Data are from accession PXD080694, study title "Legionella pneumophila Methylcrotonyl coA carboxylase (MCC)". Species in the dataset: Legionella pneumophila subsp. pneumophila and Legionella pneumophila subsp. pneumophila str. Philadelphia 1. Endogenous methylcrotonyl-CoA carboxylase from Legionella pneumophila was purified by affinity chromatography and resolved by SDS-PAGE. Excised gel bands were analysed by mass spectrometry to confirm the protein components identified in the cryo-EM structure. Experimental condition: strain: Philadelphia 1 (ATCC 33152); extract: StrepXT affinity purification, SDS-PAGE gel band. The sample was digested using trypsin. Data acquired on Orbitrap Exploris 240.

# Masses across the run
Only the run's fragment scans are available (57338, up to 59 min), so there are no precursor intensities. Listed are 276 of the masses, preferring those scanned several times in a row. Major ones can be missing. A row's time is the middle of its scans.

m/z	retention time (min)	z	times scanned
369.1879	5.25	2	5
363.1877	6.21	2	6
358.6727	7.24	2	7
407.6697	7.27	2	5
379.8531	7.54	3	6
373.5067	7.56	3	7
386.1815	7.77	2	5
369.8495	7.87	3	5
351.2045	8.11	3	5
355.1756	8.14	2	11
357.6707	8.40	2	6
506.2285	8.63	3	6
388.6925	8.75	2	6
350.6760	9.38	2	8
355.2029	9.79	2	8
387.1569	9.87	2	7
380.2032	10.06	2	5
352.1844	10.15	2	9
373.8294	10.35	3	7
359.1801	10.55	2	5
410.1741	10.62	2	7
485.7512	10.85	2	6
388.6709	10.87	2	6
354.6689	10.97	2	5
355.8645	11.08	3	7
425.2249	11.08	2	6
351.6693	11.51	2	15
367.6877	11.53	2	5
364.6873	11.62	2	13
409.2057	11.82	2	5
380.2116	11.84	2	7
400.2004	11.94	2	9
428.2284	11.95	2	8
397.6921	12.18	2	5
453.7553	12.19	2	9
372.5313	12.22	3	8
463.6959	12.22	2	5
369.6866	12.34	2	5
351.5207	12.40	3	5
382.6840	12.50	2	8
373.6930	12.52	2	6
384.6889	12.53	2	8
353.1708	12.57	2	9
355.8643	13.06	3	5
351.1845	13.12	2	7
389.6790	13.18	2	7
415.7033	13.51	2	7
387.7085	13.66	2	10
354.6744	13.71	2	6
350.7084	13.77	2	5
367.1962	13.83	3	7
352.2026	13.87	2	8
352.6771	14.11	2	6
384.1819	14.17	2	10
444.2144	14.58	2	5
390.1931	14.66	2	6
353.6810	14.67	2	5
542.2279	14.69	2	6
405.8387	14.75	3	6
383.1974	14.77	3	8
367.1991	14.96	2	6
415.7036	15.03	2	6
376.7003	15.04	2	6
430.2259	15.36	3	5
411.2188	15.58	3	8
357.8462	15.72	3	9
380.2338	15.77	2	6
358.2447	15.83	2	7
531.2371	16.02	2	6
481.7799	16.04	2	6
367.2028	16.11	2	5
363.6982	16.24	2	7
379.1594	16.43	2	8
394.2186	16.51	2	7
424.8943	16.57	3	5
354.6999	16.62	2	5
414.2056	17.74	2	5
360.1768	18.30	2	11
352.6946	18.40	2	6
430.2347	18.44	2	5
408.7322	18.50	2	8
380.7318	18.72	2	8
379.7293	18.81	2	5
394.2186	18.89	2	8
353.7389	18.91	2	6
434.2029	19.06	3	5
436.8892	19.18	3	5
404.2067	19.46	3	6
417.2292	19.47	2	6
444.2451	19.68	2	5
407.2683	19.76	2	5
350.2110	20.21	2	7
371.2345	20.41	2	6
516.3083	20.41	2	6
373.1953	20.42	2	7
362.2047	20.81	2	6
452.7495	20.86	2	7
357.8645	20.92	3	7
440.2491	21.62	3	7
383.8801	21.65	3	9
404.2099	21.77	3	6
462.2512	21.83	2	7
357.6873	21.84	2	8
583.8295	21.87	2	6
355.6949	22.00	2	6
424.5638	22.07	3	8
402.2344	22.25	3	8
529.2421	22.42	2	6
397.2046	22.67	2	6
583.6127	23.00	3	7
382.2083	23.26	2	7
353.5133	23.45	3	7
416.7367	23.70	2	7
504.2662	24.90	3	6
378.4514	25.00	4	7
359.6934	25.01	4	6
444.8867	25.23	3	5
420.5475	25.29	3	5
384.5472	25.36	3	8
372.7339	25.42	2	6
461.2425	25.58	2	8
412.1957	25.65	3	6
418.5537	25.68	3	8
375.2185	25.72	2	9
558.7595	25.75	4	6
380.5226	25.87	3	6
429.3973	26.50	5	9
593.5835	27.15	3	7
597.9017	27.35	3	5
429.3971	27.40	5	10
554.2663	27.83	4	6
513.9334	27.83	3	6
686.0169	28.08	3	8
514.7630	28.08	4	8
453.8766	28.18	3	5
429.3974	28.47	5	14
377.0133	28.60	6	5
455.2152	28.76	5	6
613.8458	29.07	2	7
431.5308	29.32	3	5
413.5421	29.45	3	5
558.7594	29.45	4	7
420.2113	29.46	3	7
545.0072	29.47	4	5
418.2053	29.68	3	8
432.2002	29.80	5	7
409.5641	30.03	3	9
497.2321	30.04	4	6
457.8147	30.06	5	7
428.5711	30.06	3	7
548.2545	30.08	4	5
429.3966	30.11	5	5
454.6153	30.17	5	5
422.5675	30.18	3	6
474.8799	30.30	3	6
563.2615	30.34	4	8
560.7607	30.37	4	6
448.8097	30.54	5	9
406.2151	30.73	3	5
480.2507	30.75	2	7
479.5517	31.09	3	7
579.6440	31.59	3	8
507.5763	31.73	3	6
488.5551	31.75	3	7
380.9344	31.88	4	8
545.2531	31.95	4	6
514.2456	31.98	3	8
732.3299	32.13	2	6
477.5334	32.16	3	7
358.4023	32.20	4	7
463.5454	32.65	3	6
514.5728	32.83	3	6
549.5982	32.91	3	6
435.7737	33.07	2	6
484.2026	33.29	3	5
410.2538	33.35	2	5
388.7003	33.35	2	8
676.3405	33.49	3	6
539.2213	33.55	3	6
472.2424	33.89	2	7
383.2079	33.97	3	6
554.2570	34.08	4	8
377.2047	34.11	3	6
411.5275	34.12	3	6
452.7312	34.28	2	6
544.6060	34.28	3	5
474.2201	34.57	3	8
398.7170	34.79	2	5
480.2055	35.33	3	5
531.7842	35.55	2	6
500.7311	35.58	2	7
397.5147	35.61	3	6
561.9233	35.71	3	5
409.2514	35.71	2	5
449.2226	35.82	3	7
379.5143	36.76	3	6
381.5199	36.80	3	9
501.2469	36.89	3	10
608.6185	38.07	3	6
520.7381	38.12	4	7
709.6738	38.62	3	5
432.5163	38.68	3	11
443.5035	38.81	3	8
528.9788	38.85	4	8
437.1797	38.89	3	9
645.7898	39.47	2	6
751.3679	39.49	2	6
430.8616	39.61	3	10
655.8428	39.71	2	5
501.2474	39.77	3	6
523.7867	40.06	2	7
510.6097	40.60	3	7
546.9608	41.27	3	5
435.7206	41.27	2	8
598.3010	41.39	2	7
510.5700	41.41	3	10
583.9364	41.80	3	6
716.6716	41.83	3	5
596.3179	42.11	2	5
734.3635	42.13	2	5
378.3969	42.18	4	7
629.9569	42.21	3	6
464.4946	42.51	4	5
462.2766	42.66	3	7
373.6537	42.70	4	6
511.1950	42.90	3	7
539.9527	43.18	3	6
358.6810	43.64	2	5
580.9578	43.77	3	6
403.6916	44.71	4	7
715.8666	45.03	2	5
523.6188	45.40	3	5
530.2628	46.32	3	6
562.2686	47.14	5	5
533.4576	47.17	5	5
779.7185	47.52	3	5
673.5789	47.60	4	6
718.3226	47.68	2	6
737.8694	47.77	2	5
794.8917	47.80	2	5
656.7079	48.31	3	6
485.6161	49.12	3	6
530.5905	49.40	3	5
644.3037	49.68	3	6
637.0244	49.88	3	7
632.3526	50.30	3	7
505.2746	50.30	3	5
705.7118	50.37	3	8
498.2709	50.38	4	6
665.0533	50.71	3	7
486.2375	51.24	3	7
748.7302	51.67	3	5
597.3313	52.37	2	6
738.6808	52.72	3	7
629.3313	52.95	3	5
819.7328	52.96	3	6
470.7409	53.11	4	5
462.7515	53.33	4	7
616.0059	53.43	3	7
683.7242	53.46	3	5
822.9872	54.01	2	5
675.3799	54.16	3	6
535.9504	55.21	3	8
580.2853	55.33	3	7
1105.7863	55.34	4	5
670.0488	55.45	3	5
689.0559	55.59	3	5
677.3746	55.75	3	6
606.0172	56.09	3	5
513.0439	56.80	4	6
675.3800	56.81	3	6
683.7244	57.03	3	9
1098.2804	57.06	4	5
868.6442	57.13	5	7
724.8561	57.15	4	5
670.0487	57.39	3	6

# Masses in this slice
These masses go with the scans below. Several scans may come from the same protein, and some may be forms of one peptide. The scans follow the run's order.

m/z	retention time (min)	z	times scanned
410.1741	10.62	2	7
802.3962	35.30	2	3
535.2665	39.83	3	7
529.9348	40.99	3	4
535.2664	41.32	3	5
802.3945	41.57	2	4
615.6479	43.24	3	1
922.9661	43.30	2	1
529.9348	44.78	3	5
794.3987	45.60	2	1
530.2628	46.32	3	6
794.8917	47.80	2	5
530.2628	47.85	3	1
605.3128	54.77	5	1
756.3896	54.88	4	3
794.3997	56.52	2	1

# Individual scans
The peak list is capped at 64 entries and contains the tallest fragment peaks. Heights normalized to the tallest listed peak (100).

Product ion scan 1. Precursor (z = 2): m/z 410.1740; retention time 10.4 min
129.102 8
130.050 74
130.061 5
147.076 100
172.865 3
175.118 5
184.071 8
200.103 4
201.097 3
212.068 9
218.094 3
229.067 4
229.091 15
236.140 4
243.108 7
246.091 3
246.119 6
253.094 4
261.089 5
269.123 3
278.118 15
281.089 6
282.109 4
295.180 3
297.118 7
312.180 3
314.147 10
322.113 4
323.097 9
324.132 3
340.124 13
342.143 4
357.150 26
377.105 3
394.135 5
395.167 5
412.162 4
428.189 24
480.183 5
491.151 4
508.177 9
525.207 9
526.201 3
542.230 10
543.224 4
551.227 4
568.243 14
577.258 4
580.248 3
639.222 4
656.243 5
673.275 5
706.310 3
Annotation: 147.076 y1 | 130.050 y1-NH3 | 357.150 b3 | 428.189 b4 | 278.118 y2 | 229.091 b2 | 340.124 b3-NH3 | 542.230 b5 | 314.147 internal NQA | 212.068 b2-NH3 | 525.207 b5-NH3 | 243.108 internal NQ | 261.089 y2-NH3 | 673.275 b6 | 656.243 b6-NH3 | 200.103 internal QA | 201.097 a2 | 218.094 internal NM-CO | 246.091 internal NM
Peptide: NNQANMQ
Confidence: strong

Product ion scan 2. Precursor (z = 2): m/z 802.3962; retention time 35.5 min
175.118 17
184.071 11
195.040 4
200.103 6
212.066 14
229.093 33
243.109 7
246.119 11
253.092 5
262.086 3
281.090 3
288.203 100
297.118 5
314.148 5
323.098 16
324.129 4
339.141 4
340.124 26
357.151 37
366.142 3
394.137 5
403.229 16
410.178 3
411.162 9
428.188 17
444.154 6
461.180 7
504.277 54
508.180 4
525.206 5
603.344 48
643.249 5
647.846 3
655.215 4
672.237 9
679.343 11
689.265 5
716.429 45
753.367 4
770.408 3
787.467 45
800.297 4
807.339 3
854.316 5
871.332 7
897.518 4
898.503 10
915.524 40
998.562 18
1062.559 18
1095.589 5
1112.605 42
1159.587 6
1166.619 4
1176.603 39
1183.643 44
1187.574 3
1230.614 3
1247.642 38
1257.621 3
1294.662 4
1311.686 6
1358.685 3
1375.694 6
Against scan 1, the neutral mass is about 784.44 Da heavier. Shared peaks include scan 1's b2, b3 and b4. Moved by the same mass: scan 1's y2 to 1062.559 (y9 here).
Annotation: 288.203 y2 | 504.277 y4 | 603.344 y5 | 716.429 y6 | 787.467 y7 | 1183.643 y11-CH4SO | 1112.605 y10-CH4SO | 915.524 y8 | 1176.603 y10 | 1247.642 y11 | 357.151 b3 | 229.093 b2 | 340.124 b3-NH3 | 1062.559 y9 | 998.562 y9-CH4SO | 428.188 b4 | 175.118 y1 | 403.229 y3 | 212.066 b2-NH3 | 679.343 y12-H2O++ | 898.503 y8-NH3 | 411.162 b4-NH3 | 672.237 b6-NH3 | 461.180 internal QANM(+15.99) | 871.332 b8-NH3 | 243.109 internal NQ | 1375.694 y12 | 200.103 internal QA | 314.148 internal NQA | 525.206 b5-NH3 | 689.265 b6 | 339.141 b3-H2O | 897.518 y8-H2O | 800.297 b7-NH3 | 1230.614 y11-NH3 | 262.086 internal NM(+15.99) | 410.178 b4-H2O
Peptide: NNQANM(+15.99)QALVTDLR
Confidence: very strong

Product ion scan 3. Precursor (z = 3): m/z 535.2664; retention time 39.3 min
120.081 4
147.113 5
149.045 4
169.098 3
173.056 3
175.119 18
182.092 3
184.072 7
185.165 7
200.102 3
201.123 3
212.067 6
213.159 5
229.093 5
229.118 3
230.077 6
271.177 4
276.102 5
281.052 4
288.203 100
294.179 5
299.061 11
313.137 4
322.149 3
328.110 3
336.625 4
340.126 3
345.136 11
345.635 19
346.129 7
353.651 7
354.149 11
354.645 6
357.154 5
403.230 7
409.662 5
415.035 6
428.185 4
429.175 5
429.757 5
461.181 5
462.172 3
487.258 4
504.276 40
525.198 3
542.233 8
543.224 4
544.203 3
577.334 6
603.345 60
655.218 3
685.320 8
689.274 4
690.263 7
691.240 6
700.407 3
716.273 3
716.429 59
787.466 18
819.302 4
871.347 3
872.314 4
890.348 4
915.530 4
The same neutral mass as scan 2, in a different charge state, but 4 min later. Recurring here: that scan's y1, y2, y3, y4, y5, y6, y7 and y8.
Annotation: 288.203 y2 | 603.345 y5 | 716.429 y6 | 504.276 y4 | 787.466 y7 | 175.119 y1 | 542.233 b5 | 403.230 y3 | 185.165 internal LV-CO | 212.067 b2-NH3 | 213.159 internal LV | 357.154 b3 | 461.181 internal QANM(+15.99) | 229.093 b2 | 276.102 internal M(+15.99)Q | 915.530 y8 | 428.185 b4 | 271.177 y2-NH3 | 229.118 internal DL | 201.123 internal VT | 340.126 b3-NH3 | 200.102 internal QA
Peptide: NNQANM(+15.99)QALVTDLR
Confidence: very strong

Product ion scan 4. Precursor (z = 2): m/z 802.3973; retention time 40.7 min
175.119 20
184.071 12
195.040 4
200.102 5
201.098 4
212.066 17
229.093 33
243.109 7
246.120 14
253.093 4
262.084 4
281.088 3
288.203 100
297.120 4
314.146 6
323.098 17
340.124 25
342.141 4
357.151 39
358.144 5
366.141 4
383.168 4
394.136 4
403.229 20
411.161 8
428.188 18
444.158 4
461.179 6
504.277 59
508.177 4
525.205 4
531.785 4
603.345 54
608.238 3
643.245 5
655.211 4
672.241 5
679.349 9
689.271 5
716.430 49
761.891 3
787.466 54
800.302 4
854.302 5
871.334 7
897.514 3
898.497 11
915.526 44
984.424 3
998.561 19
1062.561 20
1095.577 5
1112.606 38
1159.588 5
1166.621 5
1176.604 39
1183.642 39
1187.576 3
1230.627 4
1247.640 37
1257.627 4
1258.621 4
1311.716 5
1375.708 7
The same precursor as scan 2, but 5 min later. Recurring here: that scan's y5, y6, y7, y8, y9, y10, y11 and y12.
Annotation: 288.203 y2 | 504.277 y4 | 603.345 y5 | 787.466 y7 | 716.430 y6 | 915.526 y8 | 1183.642 y11-CH4SO | 357.151 b3 | 1176.604 y10 | 1112.606 y10-CH4SO | 1247.640 y11 | 229.093 b2 | 340.124 b3-NH3 | 1062.561 y9 | 175.119 y1 | 403.229 y3 | 998.561 y9-CH4SO | 428.188 b4 | 212.066 b2-NH3 | 898.497 y8-NH3 | 679.349 y12-H2O++ | 411.161 b4-NH3 | 243.109 internal NQ | 871.334 b8-NH3 | 1375.708 y12 | 461.179 internal QANM(+15.99) | 314.146 internal NQA | 672.241 b6-NH3 | 200.102 internal QA | 689.271 b6 | 525.205 b5-NH3 | 262.084 internal NM(+15.99) | 201.098 a2 | 531.785 y9++ | 800.302 b7-NH3 | 984.424 b9-NH3 | 897.514 y8-H2O
Peptide: NNQANM(+15.99)QALVTDLR
Confidence: very strong

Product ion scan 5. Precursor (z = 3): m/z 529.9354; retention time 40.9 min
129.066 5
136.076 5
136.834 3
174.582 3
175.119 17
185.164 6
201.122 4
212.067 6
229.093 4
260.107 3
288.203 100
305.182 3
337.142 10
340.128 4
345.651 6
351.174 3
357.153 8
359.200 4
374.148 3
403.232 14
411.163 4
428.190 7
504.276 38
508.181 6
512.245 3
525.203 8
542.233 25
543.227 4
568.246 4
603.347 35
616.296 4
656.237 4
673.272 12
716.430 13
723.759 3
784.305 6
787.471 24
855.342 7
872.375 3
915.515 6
Against scan 3, the neutral mass is about 15.99 Da lighter. Shared peaks include scan 3's y1, y2, y3, y4, y5, y6, y7 and y8.
Annotation: 288.203 y2 | 504.276 y4 | 603.347 y5 | 542.233 b5 | 787.471 y7 | 175.119 y1 | 403.232 y3 | 716.430 y6 | 673.272 b6 | 525.203 b5-NH3 | 357.153 b3 | 855.342 b8-NH3 | 428.190 b4 | 915.515 y8 | 784.305 b7-NH3 | 212.067 b2-NH3 | 656.237 b6-NH3 | 411.163 b4-NH3 | 340.128 b3-NH3 | 201.122 internal VT | 229.093 b2 | 872.375 b8 | 374.148 internal NMQ | 260.107 internal MQ
Peptide: NNQANMQALVTDLR
Confidence: very strong

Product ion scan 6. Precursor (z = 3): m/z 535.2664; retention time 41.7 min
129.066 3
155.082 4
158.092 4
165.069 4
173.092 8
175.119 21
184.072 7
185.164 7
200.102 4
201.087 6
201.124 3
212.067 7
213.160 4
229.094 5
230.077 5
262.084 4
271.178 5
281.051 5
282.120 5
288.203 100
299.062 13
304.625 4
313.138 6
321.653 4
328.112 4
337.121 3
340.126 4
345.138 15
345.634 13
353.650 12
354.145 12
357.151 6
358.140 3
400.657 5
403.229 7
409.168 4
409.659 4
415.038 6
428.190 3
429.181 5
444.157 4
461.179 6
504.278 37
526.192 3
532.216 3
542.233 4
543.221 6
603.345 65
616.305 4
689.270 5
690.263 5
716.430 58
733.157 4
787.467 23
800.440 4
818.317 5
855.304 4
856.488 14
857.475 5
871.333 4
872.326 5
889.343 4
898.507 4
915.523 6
Same precursor as scan 3, but 2 min later. Recurring here: that scan's y1, y2, y3, y4, y5, y6, y7 and y8.
Annotation: 288.203 y2 | 603.345 y5 | 716.430 y6 | 504.278 y4 | 787.467 y7 | 175.119 y1 | 403.229 y3 | 212.067 b2-NH3 | 185.164 internal LV-CO | 461.179 internal QANM(+15.99) | 915.523 y8 | 357.151 b3 | 229.094 b2 | 689.270 b6 | 271.178 y2-NH3 | 340.126 b3-NH3 | 542.233 b5 | 871.333 b8-NH3 | 898.507 y8-NH3 | 158.092 y1-NH3 | 262.084 internal NM(+15.99) | 200.102 internal QA | 213.160 internal LV | 428.190 b4 | 201.124 internal VT
Peptide: NNQANM(+15.99)QALVTDLR
Confidence: very strong

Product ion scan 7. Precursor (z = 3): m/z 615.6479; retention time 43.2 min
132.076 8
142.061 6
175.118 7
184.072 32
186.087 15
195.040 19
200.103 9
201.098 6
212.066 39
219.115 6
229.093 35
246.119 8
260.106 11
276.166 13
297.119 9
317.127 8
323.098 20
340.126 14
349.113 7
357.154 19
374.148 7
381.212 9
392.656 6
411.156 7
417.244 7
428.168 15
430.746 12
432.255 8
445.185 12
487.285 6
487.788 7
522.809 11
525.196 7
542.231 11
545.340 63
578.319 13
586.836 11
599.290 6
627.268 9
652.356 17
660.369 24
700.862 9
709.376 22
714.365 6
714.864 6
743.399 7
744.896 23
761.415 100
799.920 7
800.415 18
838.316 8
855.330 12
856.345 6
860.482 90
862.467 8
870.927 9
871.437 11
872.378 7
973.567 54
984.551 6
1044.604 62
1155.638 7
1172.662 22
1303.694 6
Relative to scan 5, this peptide measures about 257.14 Da heavier. Recurring here: that scan's b2, b3 and b5. Shifted by that mass: that scan's y1 to 432.255 (y3 here), y2 to 545.340 (y4 here), y3 to 660.369 (y5 here), y4 to 761.415 (y6 here), y5 to 860.482 (y7 here).
Annotation: 761.415 y6 | 860.482 y7 | 545.340 y4 | 1044.604 y9 | 973.567 y8 | 212.066 b2-NH3 | 229.093 b2 | 660.369 y5 | 744.896 y13++ | 1172.662 y10 | 709.376 y12++ | 357.154 b3 | 800.415 y14-NH3++ | 652.356 y11++ | 186.087 internal AN | 340.126 b3-NH3 | 578.319 y10-NH3++ | 430.746 y7++ | 445.185 internal QANM | 260.106 internal MQ | 522.809 y9++ | 586.836 y10++ | 542.231 b5 | 200.103 internal QA | 381.212 y6++ | 700.862 y12-NH3++ | 317.127 internal ANM | 432.255 y3 | 743.399 y6-H2O | 487.788 y8++ M+1 | 1155.638 y10-NH3 | 374.148 internal NMQ | 799.920 y14-H2O++ | 201.098 a2 | 1303.694 y11 | 487.285 y8++
Peptide: NNQANMQALVTDLREK
Confidence: very strong

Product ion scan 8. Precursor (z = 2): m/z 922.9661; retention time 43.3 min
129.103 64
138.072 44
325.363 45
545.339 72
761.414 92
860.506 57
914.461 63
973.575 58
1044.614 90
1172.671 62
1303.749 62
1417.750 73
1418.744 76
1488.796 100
The same neutral mass as scan 7, at another charge and at about the same time. Recurring here: scan 7's y4, y6, y8, y9 and y10.
Annotation: 1488.796 y13 | 761.414 y6 | 1044.614 y9 | 1418.744 y12 M+1 | 1417.750 y12 | 545.339 y4 | 129.103 y1-H2O | 914.461 prec-NH3++ | 1172.671 y10 | 973.575 y8
Peptide: NNQANMQALVTDLREK
Confidence: strong

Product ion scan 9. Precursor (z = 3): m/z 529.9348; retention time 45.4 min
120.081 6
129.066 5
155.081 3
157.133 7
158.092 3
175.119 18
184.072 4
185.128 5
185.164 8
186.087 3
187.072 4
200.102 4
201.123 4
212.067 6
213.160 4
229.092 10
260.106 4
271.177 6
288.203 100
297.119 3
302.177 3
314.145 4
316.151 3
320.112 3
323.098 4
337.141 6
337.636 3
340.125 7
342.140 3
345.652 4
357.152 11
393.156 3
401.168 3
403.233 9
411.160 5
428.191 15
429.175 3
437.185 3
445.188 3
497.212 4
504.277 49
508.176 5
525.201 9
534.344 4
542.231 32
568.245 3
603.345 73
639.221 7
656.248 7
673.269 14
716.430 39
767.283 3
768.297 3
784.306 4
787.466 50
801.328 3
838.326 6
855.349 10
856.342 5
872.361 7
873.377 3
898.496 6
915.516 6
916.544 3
The same precursor as scan 5, but 5 min later. Shared peaks include scan 5's y1, y2, y3, y4, y5, y6, y7 and y8.
Annotation: 288.203 y2 | 603.345 y5 | 787.466 y7 | 504.277 y4 | 716.430 y6 | 542.231 b5 | 175.119 y1 | 428.191 b4 | 673.269 b6 | 357.152 b3 | 855.349 b8-NH3 | 229.092 b2 | 403.233 y3 | 525.201 b5-NH3 | 185.164 internal LV-CO | 656.248 b6-NH3 | 872.361 b8 | 340.125 b3-NH3 | 157.133 internal AL-CO | 212.067 b2-NH3 | 271.177 y2-NH3 | 898.496 y8-NH3 | 915.516 y8 | 185.128 internal AL | 411.160 b4-NH3 | 260.106 internal MQ | 213.160 internal LV | 314.145 internal NQA | 201.123 internal VT | 784.306 b7-NH3 | 200.102 internal QA | 316.151 internal VTD | 445.188 internal QANM | 801.328 b7 | 186.087 internal AN | 158.092 y1-NH3 | 302.177 y5++
Peptide: NNQANMQALVTDLR
Confidence: very strong

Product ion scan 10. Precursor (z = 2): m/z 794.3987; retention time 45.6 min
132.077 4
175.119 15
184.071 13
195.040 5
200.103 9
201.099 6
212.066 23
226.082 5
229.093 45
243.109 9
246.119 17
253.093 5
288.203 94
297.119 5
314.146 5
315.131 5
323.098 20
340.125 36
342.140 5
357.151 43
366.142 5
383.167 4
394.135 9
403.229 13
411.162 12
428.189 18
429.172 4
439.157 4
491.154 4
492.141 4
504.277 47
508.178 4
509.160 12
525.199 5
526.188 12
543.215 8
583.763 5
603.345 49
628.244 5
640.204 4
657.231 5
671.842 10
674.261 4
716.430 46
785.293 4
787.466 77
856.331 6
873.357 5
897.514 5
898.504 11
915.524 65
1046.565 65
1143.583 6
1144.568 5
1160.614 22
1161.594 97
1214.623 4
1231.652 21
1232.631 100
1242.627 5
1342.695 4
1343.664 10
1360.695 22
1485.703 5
The same neutral mass as scan 9, in a different charge state and at about the same time. Shared peaks include scan 9's y1, y2, y3, y4, y5, y6, y7 and y8.
Annotation: 288.203 y2 | 787.466 y7 | 1046.565 y9 | 915.524 y8 | 603.345 y5 | 504.277 y4 | 716.430 y6 | 229.093 b2 | 357.151 b3 | 340.125 b3-NH3 | 212.066 b2-NH3 | 1160.614 y10 | 1231.652 y11 | 428.189 b4 | 175.119 y1 | 403.229 y3 | 411.162 b4-NH3 | 898.504 y8-NH3 | 671.842 y12-NH3++ | 200.103 internal QA | 243.109 internal NQ | 201.099 a2 | 1143.583 y10-NH3 | 314.146 internal NQA | 525.199 b5-NH3 | 897.514 y8-H2O | 1214.623 y11-NH3
Peptide: NNQANMQALVTDLR
Confidence: very strong

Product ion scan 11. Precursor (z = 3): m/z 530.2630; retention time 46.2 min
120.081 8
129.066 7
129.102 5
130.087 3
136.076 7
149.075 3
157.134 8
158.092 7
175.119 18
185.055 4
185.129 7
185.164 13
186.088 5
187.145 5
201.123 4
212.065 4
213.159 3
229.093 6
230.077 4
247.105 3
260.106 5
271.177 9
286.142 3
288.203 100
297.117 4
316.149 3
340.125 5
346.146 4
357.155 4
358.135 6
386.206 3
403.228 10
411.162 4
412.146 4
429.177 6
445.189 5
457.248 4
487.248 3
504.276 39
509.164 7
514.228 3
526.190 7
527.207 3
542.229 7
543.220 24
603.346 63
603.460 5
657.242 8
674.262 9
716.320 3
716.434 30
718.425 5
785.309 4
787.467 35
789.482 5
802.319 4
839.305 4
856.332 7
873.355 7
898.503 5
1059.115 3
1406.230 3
Annotation: 288.203 y2 | 603.346 y5 | 504.276 y4 | 787.467 y7 | 716.434 y6 | 543.220 b5 | 175.119 y1 | 185.164 internal LV-CO | 403.228 y3 | 271.177 y2-NH3 | 674.262 b6 | 157.134 internal AL-CO | 657.242 b6-NH3 | 185.129 internal AL | 856.332 b8-NH3 | 873.355 b8 | 526.190 b5-NH3 | 158.092 y1-NH3 | 358.135 b3 | 429.177 b4 | 260.106 internal MQ | 186.088 internal AN | 340.125 b3-H2O | 898.503 y8-NH3 | 445.189 internal QANM | 201.123 internal VT | 802.319 b7 | 230.077 b2 | 212.065 b2-H2O | 411.162 b4-H2O | 412.146 b4-NH3 | 213.159 internal LV | 316.149 internal VTD | 487.248 y4-NH3 | 386.206 y3-NH3
Peptide: NN(+0.98)QANMQALVTDLR
Confidence: weak
Also possible: N(+0.98)NQANMQALVTDLR (very weak); NNQ(+0.98)ANMQALVTDLR (very weak)
The site of the modification is ambiguous.

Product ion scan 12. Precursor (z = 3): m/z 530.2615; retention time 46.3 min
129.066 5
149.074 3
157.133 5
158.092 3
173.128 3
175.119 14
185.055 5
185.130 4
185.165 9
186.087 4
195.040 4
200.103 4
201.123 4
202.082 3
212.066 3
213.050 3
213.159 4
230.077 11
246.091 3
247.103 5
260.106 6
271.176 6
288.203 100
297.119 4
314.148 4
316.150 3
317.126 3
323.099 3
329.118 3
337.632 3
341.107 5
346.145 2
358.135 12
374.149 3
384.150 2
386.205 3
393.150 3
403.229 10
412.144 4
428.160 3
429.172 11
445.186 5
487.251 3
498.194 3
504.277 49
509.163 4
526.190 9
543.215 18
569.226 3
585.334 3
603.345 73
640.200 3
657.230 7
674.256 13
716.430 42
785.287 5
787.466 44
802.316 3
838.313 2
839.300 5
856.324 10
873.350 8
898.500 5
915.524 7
Relative to scan 5, the neutral mass is about 0.98 Da heavier. The peaks in common include that scan's y1, y2, y3, y4, y5, y6, y7 and y8. Moved by the same mass: scan 5's b2 to 230.077, b3 to 358.135, b4 to 429.172, b5 to 543.215, b6 to 674.256.
Annotation: 288.203 y2 | 603.345 y5 | 504.277 y4 | 787.466 y7 | 716.430 y6 | 543.215 b5 | 175.119 y1 | 674.256 b6 | 358.135 b3 | 230.077 b2 | 429.172 b4 | 856.324 b8-NH3 | 403.229 y3 | 185.165 internal LV-CO | 526.190 b5-NH3 | 873.350 b8 | 915.524 y8 | 657.230 b6-NH3 | 260.106 internal MQ | 271.176 y2-NH3 | 157.133 internal AL-CO | 785.287 b7-NH3 | 341.107 b3-NH3 | 445.186 internal QANM | 898.500 y8-NH3 | 200.103 internal QA | 314.148 internal QAN | 412.144 b4-NH3 | 186.087 internal AN | 213.159 internal LV | 185.130 internal AL | 201.123 internal VT | 213.050 b2-NH3 | 212.066 b2-H2O | 158.092 y1-NH3 | 802.316 b7 | 487.251 y4-NH3 | 202.082 a2 | 173.128 internal VT-CO | 374.149 internal NMQ | 246.091 internal NM | 316.150 internal VTD | 317.126 internal ANM | 386.205 y3-NH3 | 585.334 y5-H2O
Peptide: NN(+0.98)QANMQALVTDLR
Confidence: moderate
Also possible: N(+0.98)NQANMQALVTDLR (very weak)
The site of the modification is ambiguous.

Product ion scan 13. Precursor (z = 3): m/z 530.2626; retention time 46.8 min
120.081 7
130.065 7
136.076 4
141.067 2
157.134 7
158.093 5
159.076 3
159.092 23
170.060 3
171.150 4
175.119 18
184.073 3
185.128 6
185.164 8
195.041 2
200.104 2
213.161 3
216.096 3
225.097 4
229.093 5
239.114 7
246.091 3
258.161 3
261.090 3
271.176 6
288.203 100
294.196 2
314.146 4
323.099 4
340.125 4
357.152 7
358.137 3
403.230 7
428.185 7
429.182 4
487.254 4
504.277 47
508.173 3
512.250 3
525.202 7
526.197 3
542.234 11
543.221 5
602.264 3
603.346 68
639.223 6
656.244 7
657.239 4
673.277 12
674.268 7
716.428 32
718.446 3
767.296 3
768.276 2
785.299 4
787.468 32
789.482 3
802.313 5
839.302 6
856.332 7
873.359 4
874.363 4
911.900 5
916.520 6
Compared with scan 5, this peptide measures about 0.98 Da heavier. Shared peaks include that scan's b6, y1, y2, y3, y4, y5, y6 and y7. Moved by the same mass: scan 5's b8 to 873.359.
Annotation: 288.203 y2 | 603.346 y5 | 504.277 y4 | 716.428 y6 | 787.468 y7 | 175.119 y1 | 673.277 b6 | 542.234 b5 | 185.164 internal LV-CO | 157.134 internal AL-CO | 357.152 b3 | 856.332 b8-NH3 | 525.202 b5-NH3 | 656.244 b6-NH3 | 428.185 b4 | 403.230 y3 | 271.176 y2-NH3 | 185.128 internal AL | 158.093 y1-NH3 | 802.313 b7 | 229.093 b2 | 314.146 internal NQA | 340.125 b3-NH3 | 874.363 b8 M+1 | 487.254 y4-NH3 | 873.359 b8 | 246.091 internal NM | 213.161 internal LV | 261.090 internal MQ(+0.98) | 200.104 internal QA
Peptide: NNQANMQ(+0.98)ALVTDLR
Confidence: strong
Also possible: NNQAN(+0.98)MQALVTDLR (very weak)
The site of the modification is ambiguous.

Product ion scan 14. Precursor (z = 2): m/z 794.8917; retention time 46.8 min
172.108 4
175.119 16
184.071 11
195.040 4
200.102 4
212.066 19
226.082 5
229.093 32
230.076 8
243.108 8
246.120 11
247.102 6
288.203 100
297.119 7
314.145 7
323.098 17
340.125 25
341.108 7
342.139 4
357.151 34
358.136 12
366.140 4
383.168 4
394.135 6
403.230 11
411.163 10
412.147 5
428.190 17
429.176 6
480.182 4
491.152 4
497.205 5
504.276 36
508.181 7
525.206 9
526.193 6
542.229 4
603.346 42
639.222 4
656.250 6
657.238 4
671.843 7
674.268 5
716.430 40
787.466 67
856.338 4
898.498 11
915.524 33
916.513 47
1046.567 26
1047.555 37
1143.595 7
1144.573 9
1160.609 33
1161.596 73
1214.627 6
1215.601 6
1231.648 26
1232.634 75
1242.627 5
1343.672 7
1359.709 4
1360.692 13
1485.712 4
Same neutral mass as scan 13, in a different charge state and at about the same time. Recurring here: scan 13's b5, y1, y2, y3, y4, y5, y6 and y7.
Annotation: 288.203 y2 | 1232.634 y11 | 1161.596 y10 | 787.466 y7 | 916.513 y8 | 603.346 y5 | 716.430 y6 | 1047.555 y9 | 504.276 y4 | 357.151 b3 | 229.093 b2 | 340.125 b3-NH3 | 212.066 b2-NH3 | 428.190 b4 | 175.119 y1 | 1360.692 y12 | 403.230 y3 | 898.498 y8-H2O | 411.163 b4-NH3 | 1144.573 y10-NH3 | 525.206 b5-NH3 | 243.108 internal NQ | 314.145 internal NQA | 1343.672 y12-NH3 | 1143.595 y10-H2O | 671.843 y12-H2O++ | 1214.627 y11-H2O | 1215.601 y11-NH3 | 656.250 b6-NH3 | 200.102 internal QA | 542.229 b5 | 172.108 internal QA-CO
Peptide: NNQANMQ(+0.98)ALVTDLR
Confidence: weak
Also possible: NNQAN(+0.98)MQALVTDLR (very weak)
The site of the modification is ambiguous.

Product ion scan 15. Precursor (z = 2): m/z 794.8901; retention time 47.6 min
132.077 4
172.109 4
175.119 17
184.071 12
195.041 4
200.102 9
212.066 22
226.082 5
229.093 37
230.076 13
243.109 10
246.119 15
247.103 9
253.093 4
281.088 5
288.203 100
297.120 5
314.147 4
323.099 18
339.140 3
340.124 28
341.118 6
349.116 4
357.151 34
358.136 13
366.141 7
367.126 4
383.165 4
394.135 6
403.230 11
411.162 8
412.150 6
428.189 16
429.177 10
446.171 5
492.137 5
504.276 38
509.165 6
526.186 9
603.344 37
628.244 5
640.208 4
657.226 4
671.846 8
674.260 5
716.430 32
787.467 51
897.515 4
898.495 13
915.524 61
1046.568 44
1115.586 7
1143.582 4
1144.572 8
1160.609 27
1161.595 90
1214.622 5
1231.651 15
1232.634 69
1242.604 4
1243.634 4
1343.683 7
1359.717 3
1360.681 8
Same neutral mass as scan 13, at another charge. A modification may sit on another residue here, which would move the fragments between the two sites. Shared peaks include that scan's b4, y1, y2, y3, y4, y5, y6 and y7.
Annotation: 288.203 y2 | 1161.595 y10 | 1232.634 y11 | 915.524 y8 | 787.467 y7 | 1046.568 y9 | 504.276 y4 | 603.344 y5 | 229.093 b2 | 357.151 b3 | 716.430 y6 | 340.124 b3-NH3 | 212.066 b2-NH3 | 175.119 y1 | 428.189 b4 | 898.495 y8-NH3 | 403.230 y3 | 243.109 internal NQ | 200.102 internal QA | 526.186 b5-NH3 | 411.162 b4-NH3 | 1144.572 y10-NH3 | 1360.681 y12 | 671.846 y12-H2O++ | 1214.622 y11-H2O | 446.171 internal QAN(+0.98)M | 674.260 b6 | 1143.582 y10-H2O | 314.147 internal NQA | 172.109 internal QA-CO | 897.515 y8-H2O | 657.226 b6-NH3 | 339.140 b3-H2O
Peptide: NNQAN(+0.98)MQALVTDLR
Confidence: very strong

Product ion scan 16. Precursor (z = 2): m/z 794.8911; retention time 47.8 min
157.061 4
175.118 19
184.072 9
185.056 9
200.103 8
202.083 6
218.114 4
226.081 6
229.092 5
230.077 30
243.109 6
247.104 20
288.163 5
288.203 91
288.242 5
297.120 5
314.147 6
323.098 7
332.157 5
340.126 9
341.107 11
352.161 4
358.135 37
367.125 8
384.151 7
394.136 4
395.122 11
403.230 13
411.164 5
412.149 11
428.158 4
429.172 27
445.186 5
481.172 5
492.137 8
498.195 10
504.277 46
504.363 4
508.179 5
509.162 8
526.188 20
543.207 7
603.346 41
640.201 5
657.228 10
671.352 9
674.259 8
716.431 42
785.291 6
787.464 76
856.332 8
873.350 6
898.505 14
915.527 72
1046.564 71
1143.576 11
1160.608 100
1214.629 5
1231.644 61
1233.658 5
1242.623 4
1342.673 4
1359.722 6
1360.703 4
The same neutral mass as scan 13, at another charge. A modification may sit on another residue here, which would move the fragments between the two sites. The peaks in common include scan 13's b8, y1, y2, y3, y4, y5, y6 and y7.
Annotation: 1160.608 y10 | 288.203 y2 | 787.464 y7 | 915.527 y8 | 1046.564 y9 | 1231.644 y11 | 504.277 y4 | 716.431 y6 | 603.346 y5 | 358.135 b3 | 230.077 b2 | 429.172 b4 | 526.188 b5-NH3 | 175.118 y1 | 898.505 y8-NH3 | 403.230 y3 | 341.107 b3-NH3 | 1143.576 y10-NH3 | 412.149 b4-NH3 | 657.228 b6-NH3 | 340.126 b3-H2O | 671.352 y12-H2O++ | 674.259 b6 | 200.103 internal QA | 856.332 b8-NH3 | 785.291 b7-NH3 | 314.147 internal QAN | 202.083 a2 | 873.350 b8 | 1214.629 y11-NH3 | 445.186 internal QANM | 411.164 b4-H2O | 1342.673 y12-NH3
Peptide: NN(+0.98)QANMQALVTDLR
Confidence: moderate
Also possible: N(+0.98)NQANMQALVTDLR (very weak)
The site of the modification is ambiguous.

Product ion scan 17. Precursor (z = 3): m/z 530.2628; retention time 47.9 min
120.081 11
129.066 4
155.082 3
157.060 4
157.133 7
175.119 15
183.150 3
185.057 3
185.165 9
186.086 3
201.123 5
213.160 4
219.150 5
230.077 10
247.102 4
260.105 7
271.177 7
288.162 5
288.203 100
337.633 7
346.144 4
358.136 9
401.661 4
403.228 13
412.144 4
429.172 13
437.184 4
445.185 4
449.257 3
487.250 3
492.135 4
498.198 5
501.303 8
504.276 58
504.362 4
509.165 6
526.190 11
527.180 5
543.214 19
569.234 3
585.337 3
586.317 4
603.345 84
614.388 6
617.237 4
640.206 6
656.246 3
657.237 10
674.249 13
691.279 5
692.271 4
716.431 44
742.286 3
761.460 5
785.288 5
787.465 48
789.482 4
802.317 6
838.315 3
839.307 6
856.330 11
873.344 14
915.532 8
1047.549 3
Same precursor as scan 13. A modification may sit on another residue here, which would move the fragments between the two sites. Recurring here: scan 13's b8, y1, y2, y3, y4, y5, y6 and y7.
Annotation: 288.203 y2 | 603.345 y5 | 504.276 y4 | 787.465 y7 | 716.431 y6 | 543.214 b5 | 175.119 y1 | 873.344 b8 | 674.249 b6 | 403.228 y3 | 429.172 b4 | 856.330 b8-NH3 | 526.190 b5-NH3 | 230.077 b2 | 657.237 b6-NH3 | 185.165 internal LV-CO | 358.136 b3 | 915.532 y8 | 260.105 internal MQ | 271.177 y2-NH3 | 802.317 b7 | 785.288 b7-NH3 | 201.123 internal VT | 213.160 internal LV | 412.144 b4-NH3 | 445.185 internal QANM | 586.317 y5-NH3 | 656.246 b6-H2O | 585.337 y5-H2O | 449.257 y8-H2O++ | 186.086 internal AN | 487.250 y4-NH3
Peptide: NN(+0.98)QANMQALVTDLR
Confidence: moderate
Also possible: N(+0.98)NQANMQALVTDLR (very weak)
The site of the modification is ambiguous.

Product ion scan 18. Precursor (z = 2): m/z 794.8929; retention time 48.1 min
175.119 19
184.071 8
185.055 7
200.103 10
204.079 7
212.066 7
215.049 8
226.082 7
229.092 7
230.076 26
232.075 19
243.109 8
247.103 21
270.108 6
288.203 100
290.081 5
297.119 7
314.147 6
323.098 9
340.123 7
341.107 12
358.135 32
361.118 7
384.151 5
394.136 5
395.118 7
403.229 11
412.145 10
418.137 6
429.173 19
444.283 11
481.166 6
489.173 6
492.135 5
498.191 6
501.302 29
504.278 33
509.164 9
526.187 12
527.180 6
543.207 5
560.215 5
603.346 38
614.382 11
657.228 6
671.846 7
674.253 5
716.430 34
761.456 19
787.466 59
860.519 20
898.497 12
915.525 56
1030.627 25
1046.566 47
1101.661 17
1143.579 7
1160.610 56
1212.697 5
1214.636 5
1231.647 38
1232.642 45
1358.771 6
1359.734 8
The same neutral mass as scan 13, at another charge. A modification may sit on another residue here, which would move the fragments between the two sites. Recurring here: that scan's y1, y2, y3, y4, y5, y6 and y7.
Annotation: 288.203 y2 | 787.466 y7 | 915.525 y8 | 1160.610 y10 | 1046.566 y9 | 1232.642 y11 M+1 | 603.346 y5 | 1231.647 y11 | 716.430 y6 | 504.278 y4 | 358.135 b3 | 230.076 b2 | 175.119 y1 | 429.173 b4 | 526.187 b5-NH3 | 341.107 b3-NH3 | 898.497 y8-NH3 | 403.229 y3 | 412.145 b4-NH3 | 200.103 internal QA | 1143.579 y10-NH3 | 212.066 b2-H2O | 340.123 b3-H2O | 671.846 y12-NH3++ | 314.147 internal QAN | 657.228 b6-NH3 | 674.253 b6
Peptide: NN(+0.98)QANMQALVTDLR
Confidence: moderate
Also possible: N(+0.98)NQANMQALVTDLR (very weak)
The site of the modification is ambiguous.

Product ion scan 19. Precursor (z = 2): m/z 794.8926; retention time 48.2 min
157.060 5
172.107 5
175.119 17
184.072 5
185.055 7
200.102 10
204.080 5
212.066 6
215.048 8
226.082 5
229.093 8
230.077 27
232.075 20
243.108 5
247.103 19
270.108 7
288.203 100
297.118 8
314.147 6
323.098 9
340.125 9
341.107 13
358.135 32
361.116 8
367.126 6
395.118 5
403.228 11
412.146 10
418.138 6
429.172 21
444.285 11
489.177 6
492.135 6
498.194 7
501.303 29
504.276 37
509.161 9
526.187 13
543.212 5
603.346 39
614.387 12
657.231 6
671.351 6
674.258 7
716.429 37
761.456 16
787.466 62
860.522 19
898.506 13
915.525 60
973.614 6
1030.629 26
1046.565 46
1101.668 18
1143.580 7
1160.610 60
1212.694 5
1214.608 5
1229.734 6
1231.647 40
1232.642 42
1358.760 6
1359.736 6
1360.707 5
Same neutral mass as scan 13, in a different charge state. A modification may sit on another residue here, which would move the fragments between the two sites. The peaks in common include that scan's y1, y2, y3, y4, y5, y6 and y7.
Annotation: 288.203 y2 | 787.466 y7 | 915.525 y8 | 1160.610 y10 | 1046.565 y9 | 1232.642 y11 M+1 | 1231.647 y11 | 603.346 y5 | 504.276 y4 | 716.429 y6 | 358.135 b3 | 230.077 b2 | 429.172 b4 | 175.119 y1 | 898.506 y8-NH3 | 526.187 b5-NH3 | 341.107 b3-NH3 | 403.228 y3 | 200.102 internal QA | 412.146 b4-NH3 | 340.125 b3-H2O | 674.258 b6 | 1143.580 y10-NH3 | 657.231 b6-NH3 | 212.066 b2-H2O | 314.147 internal QAN | 671.351 y12-H2O++ | 543.212 b5 | 172.107 internal QA-CO | 1214.608 y11-NH3
Peptide: NN(+0.98)QANMQALVTDLR
Confidence: moderate
Also possible: N(+0.98)NQANMQALVTDLR (very weak); NNQ(+0.98)ANMQALVTDLR (very weak)
The site of the modification is ambiguous.

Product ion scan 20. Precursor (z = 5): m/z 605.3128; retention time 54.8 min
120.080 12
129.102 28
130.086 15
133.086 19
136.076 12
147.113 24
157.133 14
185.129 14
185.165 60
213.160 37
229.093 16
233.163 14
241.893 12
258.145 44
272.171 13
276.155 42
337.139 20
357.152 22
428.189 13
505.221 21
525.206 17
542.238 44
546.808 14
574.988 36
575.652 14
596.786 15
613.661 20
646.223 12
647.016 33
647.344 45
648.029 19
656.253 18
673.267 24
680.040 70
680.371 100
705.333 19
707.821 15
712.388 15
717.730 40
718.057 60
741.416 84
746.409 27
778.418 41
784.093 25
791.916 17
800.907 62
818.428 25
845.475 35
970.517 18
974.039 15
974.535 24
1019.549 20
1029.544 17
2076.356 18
Compared with scan 7, the neutral mass is about 1177.61 Da heavier. The peaks in common include scan 7's b2, b3 and b5. Moved by the same mass, divided by the ion's charge: scan 7's y7++ to 1019.549 (y18++ here).
Annotation: 680.371 y18+++ M+1 | 741.416 y20+++ | 680.040 y18+++ | 185.165 internal LV-CO | 647.344 b17+++ | 542.238 b5 | 258.145 y2-H2O | 276.155 y2 | 717.730 y19+++ | 213.160 internal LV | 574.988 y15+++ | 647.016 y17+++ | 129.102 y1-H2O | 784.093 y21+++ | 818.428 y8 | 147.113 y1 | 673.267 b6 | 357.152 b3 | 505.221 y5 | 1019.549 y18++ | 705.333 y7 | 656.253 b6-NH3 | 970.517 b17++ | 525.206 b5-NH3 | 229.093 b2 | 130.086 y1-NH3 | 157.133 internal AL-CO | 185.129 internal AL | 428.189 b4
Peptide: NNQANMQALVTDLREKIHQISLGGDEK
Confidence: very strong

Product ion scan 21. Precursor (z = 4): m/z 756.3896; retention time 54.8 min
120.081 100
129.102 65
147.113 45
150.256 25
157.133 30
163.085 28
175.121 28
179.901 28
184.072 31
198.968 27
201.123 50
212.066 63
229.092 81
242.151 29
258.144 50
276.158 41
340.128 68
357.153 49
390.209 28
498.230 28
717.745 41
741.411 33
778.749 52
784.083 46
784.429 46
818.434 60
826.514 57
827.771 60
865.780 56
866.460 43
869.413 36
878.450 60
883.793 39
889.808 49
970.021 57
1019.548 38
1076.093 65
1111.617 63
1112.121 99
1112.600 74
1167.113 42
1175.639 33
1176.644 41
Same neutral mass as scan 20, in a different charge state and at about the same time. Shared peaks include scan 20's b2, b3, y1, y2, y8, y18++, y20+++ and y21+++.
Annotation: 1112.121 y20++ M+1 | 229.092 b2 | 340.128 b3-NH3 | 1076.093 y19++ | 129.102 y1-H2O | 212.066 b2-NH3 | 1111.617 y20++ | 827.771 y22+++ | 818.434 y8 | 970.021 y17++ | 865.780 y23+++ | 201.123 internal VT | 258.144 y2-H2O | 357.153 b3 | 784.083 y21+++ | 147.113 y1 | 1167.113 y21-NH3++ | 276.158 y2 | 1019.548 y18++ | 741.411 y20+++ | 1175.639 y21++ | 242.151 internal QI
Peptide: NNQANMQALVTDLREKIHQISLGGDEK
Confidence: strong

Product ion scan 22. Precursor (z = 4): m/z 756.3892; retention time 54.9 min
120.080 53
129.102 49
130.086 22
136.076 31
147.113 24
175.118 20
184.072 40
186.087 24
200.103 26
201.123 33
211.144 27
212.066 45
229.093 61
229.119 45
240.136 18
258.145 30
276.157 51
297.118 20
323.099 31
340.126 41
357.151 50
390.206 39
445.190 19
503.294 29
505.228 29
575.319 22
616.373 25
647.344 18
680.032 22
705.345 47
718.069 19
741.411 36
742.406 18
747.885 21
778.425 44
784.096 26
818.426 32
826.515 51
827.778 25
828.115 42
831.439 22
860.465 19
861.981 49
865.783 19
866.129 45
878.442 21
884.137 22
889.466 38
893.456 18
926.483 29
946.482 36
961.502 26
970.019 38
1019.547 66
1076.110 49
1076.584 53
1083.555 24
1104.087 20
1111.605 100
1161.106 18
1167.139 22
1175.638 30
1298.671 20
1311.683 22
The same neutral mass as scan 20, in a different charge state and at about the same time. Recurring here: that scan's y2, y5, y7, y8, y18++, y18+++, y20+++ and y21+++.
Annotation: 1111.605 y20++ | 1019.547 y18++ | 229.093 b2 | 276.157 y2 | 357.151 b3 | 861.981 y15++ | 129.102 y1-H2O | 1076.110 y19++ | 705.345 y7 | 212.066 b2-NH3 | 229.119 internal DL | 828.115 y22+++ M+1 | 340.126 b3-NH3 | 970.019 y17++ | 889.466 y24+++ | 741.411 y20+++ | 946.482 y9 | 201.123 internal VT | 818.426 y8 | 1175.638 y21++ | 258.145 y2-H2O | 505.228 y5 | 200.103 internal QA | 784.096 y21+++ | 961.502 b17-H2O++ | 827.778 y22+++ | 147.113 y1 | 1083.555 y10 | 186.087 internal AN | 1167.139 y21-NH3++ | 130.086 y1-NH3 | 680.032 y18+++ | 865.783 y23+++ | 445.190 internal QANM | 647.344 b17+++
Peptide: NNQANMQALVTDLREKIHQISLGGDEK
Confidence: very strong

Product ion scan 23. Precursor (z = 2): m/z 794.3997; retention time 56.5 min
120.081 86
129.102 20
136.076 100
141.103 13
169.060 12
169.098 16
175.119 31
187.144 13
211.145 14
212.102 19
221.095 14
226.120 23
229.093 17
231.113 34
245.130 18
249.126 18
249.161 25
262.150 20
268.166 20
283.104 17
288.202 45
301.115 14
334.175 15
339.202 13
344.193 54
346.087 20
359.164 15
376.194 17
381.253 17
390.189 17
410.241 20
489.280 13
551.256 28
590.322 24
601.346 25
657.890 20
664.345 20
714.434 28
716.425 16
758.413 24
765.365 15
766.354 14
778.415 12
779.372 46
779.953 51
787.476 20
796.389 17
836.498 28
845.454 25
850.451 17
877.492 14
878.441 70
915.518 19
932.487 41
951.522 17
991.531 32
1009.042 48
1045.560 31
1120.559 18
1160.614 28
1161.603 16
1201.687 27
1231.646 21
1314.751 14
Same neutral mass as scan 5, at another charge, but 16 min later. The peaks in common include scan 5's b2, y1, y2, y6, y7 and y8.
Annotation: 288.202 y2 | 175.119 y1 | 1160.614 y10 | 1231.646 y11 | 787.476 y7 | 915.518 y8 | 229.093 b2 | 716.425 y6
Peptide: NNQANMQALVTDLR
Confidence: strong

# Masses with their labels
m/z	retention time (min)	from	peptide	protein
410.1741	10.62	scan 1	NNQANMQ	Propionyl CoA carboxylase beta subunit (Q5ZUH1)
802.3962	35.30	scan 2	NNQANM(+15.99)QALVTDLR	Propionyl CoA carboxylase beta subunit (Q5ZUH1)
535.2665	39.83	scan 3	NNQANM(+15.99)QALVTDLR	Propionyl CoA carboxylase beta subunit (Q5ZUH1)
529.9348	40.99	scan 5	NNQANMQALVTDLR	Propionyl CoA carboxylase beta subunit (Q5ZUH1)
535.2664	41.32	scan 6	NNQANM(+15.99)QALVTDLR	Propionyl CoA carboxylase beta subunit (Q5ZUH1)
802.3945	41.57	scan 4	NNQANM(+15.99)QALVTDLR	Propionyl CoA carboxylase beta subunit (Q5ZUH1)
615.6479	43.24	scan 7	NNQANMQALVTDLREK	Propionyl CoA carboxylase beta subunit (Q5ZUH1)
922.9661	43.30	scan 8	NNQANMQALVTDLREK	Propionyl CoA carboxylase beta subunit (Q5ZUH1)
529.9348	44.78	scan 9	NNQANMQALVTDLR	Propionyl CoA carboxylase beta subunit (Q5ZUH1)
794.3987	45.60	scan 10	NNQANMQALVTDLR	Propionyl CoA carboxylase beta subunit (Q5ZUH1)
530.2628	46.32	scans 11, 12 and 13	NNQANMQ(+0.98)ALVTDLR (site uncertain)	Propionyl CoA carboxylase beta subunit (Q5ZUH1)
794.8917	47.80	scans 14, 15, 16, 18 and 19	NNQAN(+0.98)MQALVTDLR	Propionyl CoA carboxylase beta subunit (Q5ZUH1)
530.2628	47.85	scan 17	NN(+0.98)QANMQALVTDLR (site uncertain)	Propionyl CoA carboxylase beta subunit (Q5ZUH1)
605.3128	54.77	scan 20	NNQANMQALVTDLREKIHQISLGGDEK	Propionyl CoA carboxylase beta subunit (Q5ZUH1)
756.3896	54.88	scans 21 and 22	NNQANMQALVTDLREKIHQISLGGDEK	Propionyl CoA carboxylase beta subunit (Q5ZUH1)
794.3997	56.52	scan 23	NNQANMQALVTDLR	Propionyl CoA carboxylase beta subunit (Q5ZUH1)

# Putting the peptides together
- Scans 1, 2, 3, 4, 5, 6, 7, 8, 9, 10, 11, 12, 13, 14, 15, 16, 17, 18, 19, 20, 21, 22 and 23: 4 peptides of Propionyl CoA carboxylase beta subunit (lpg1827, Q5ZUH1). These scans cover residues 17-43 of its 535 residues.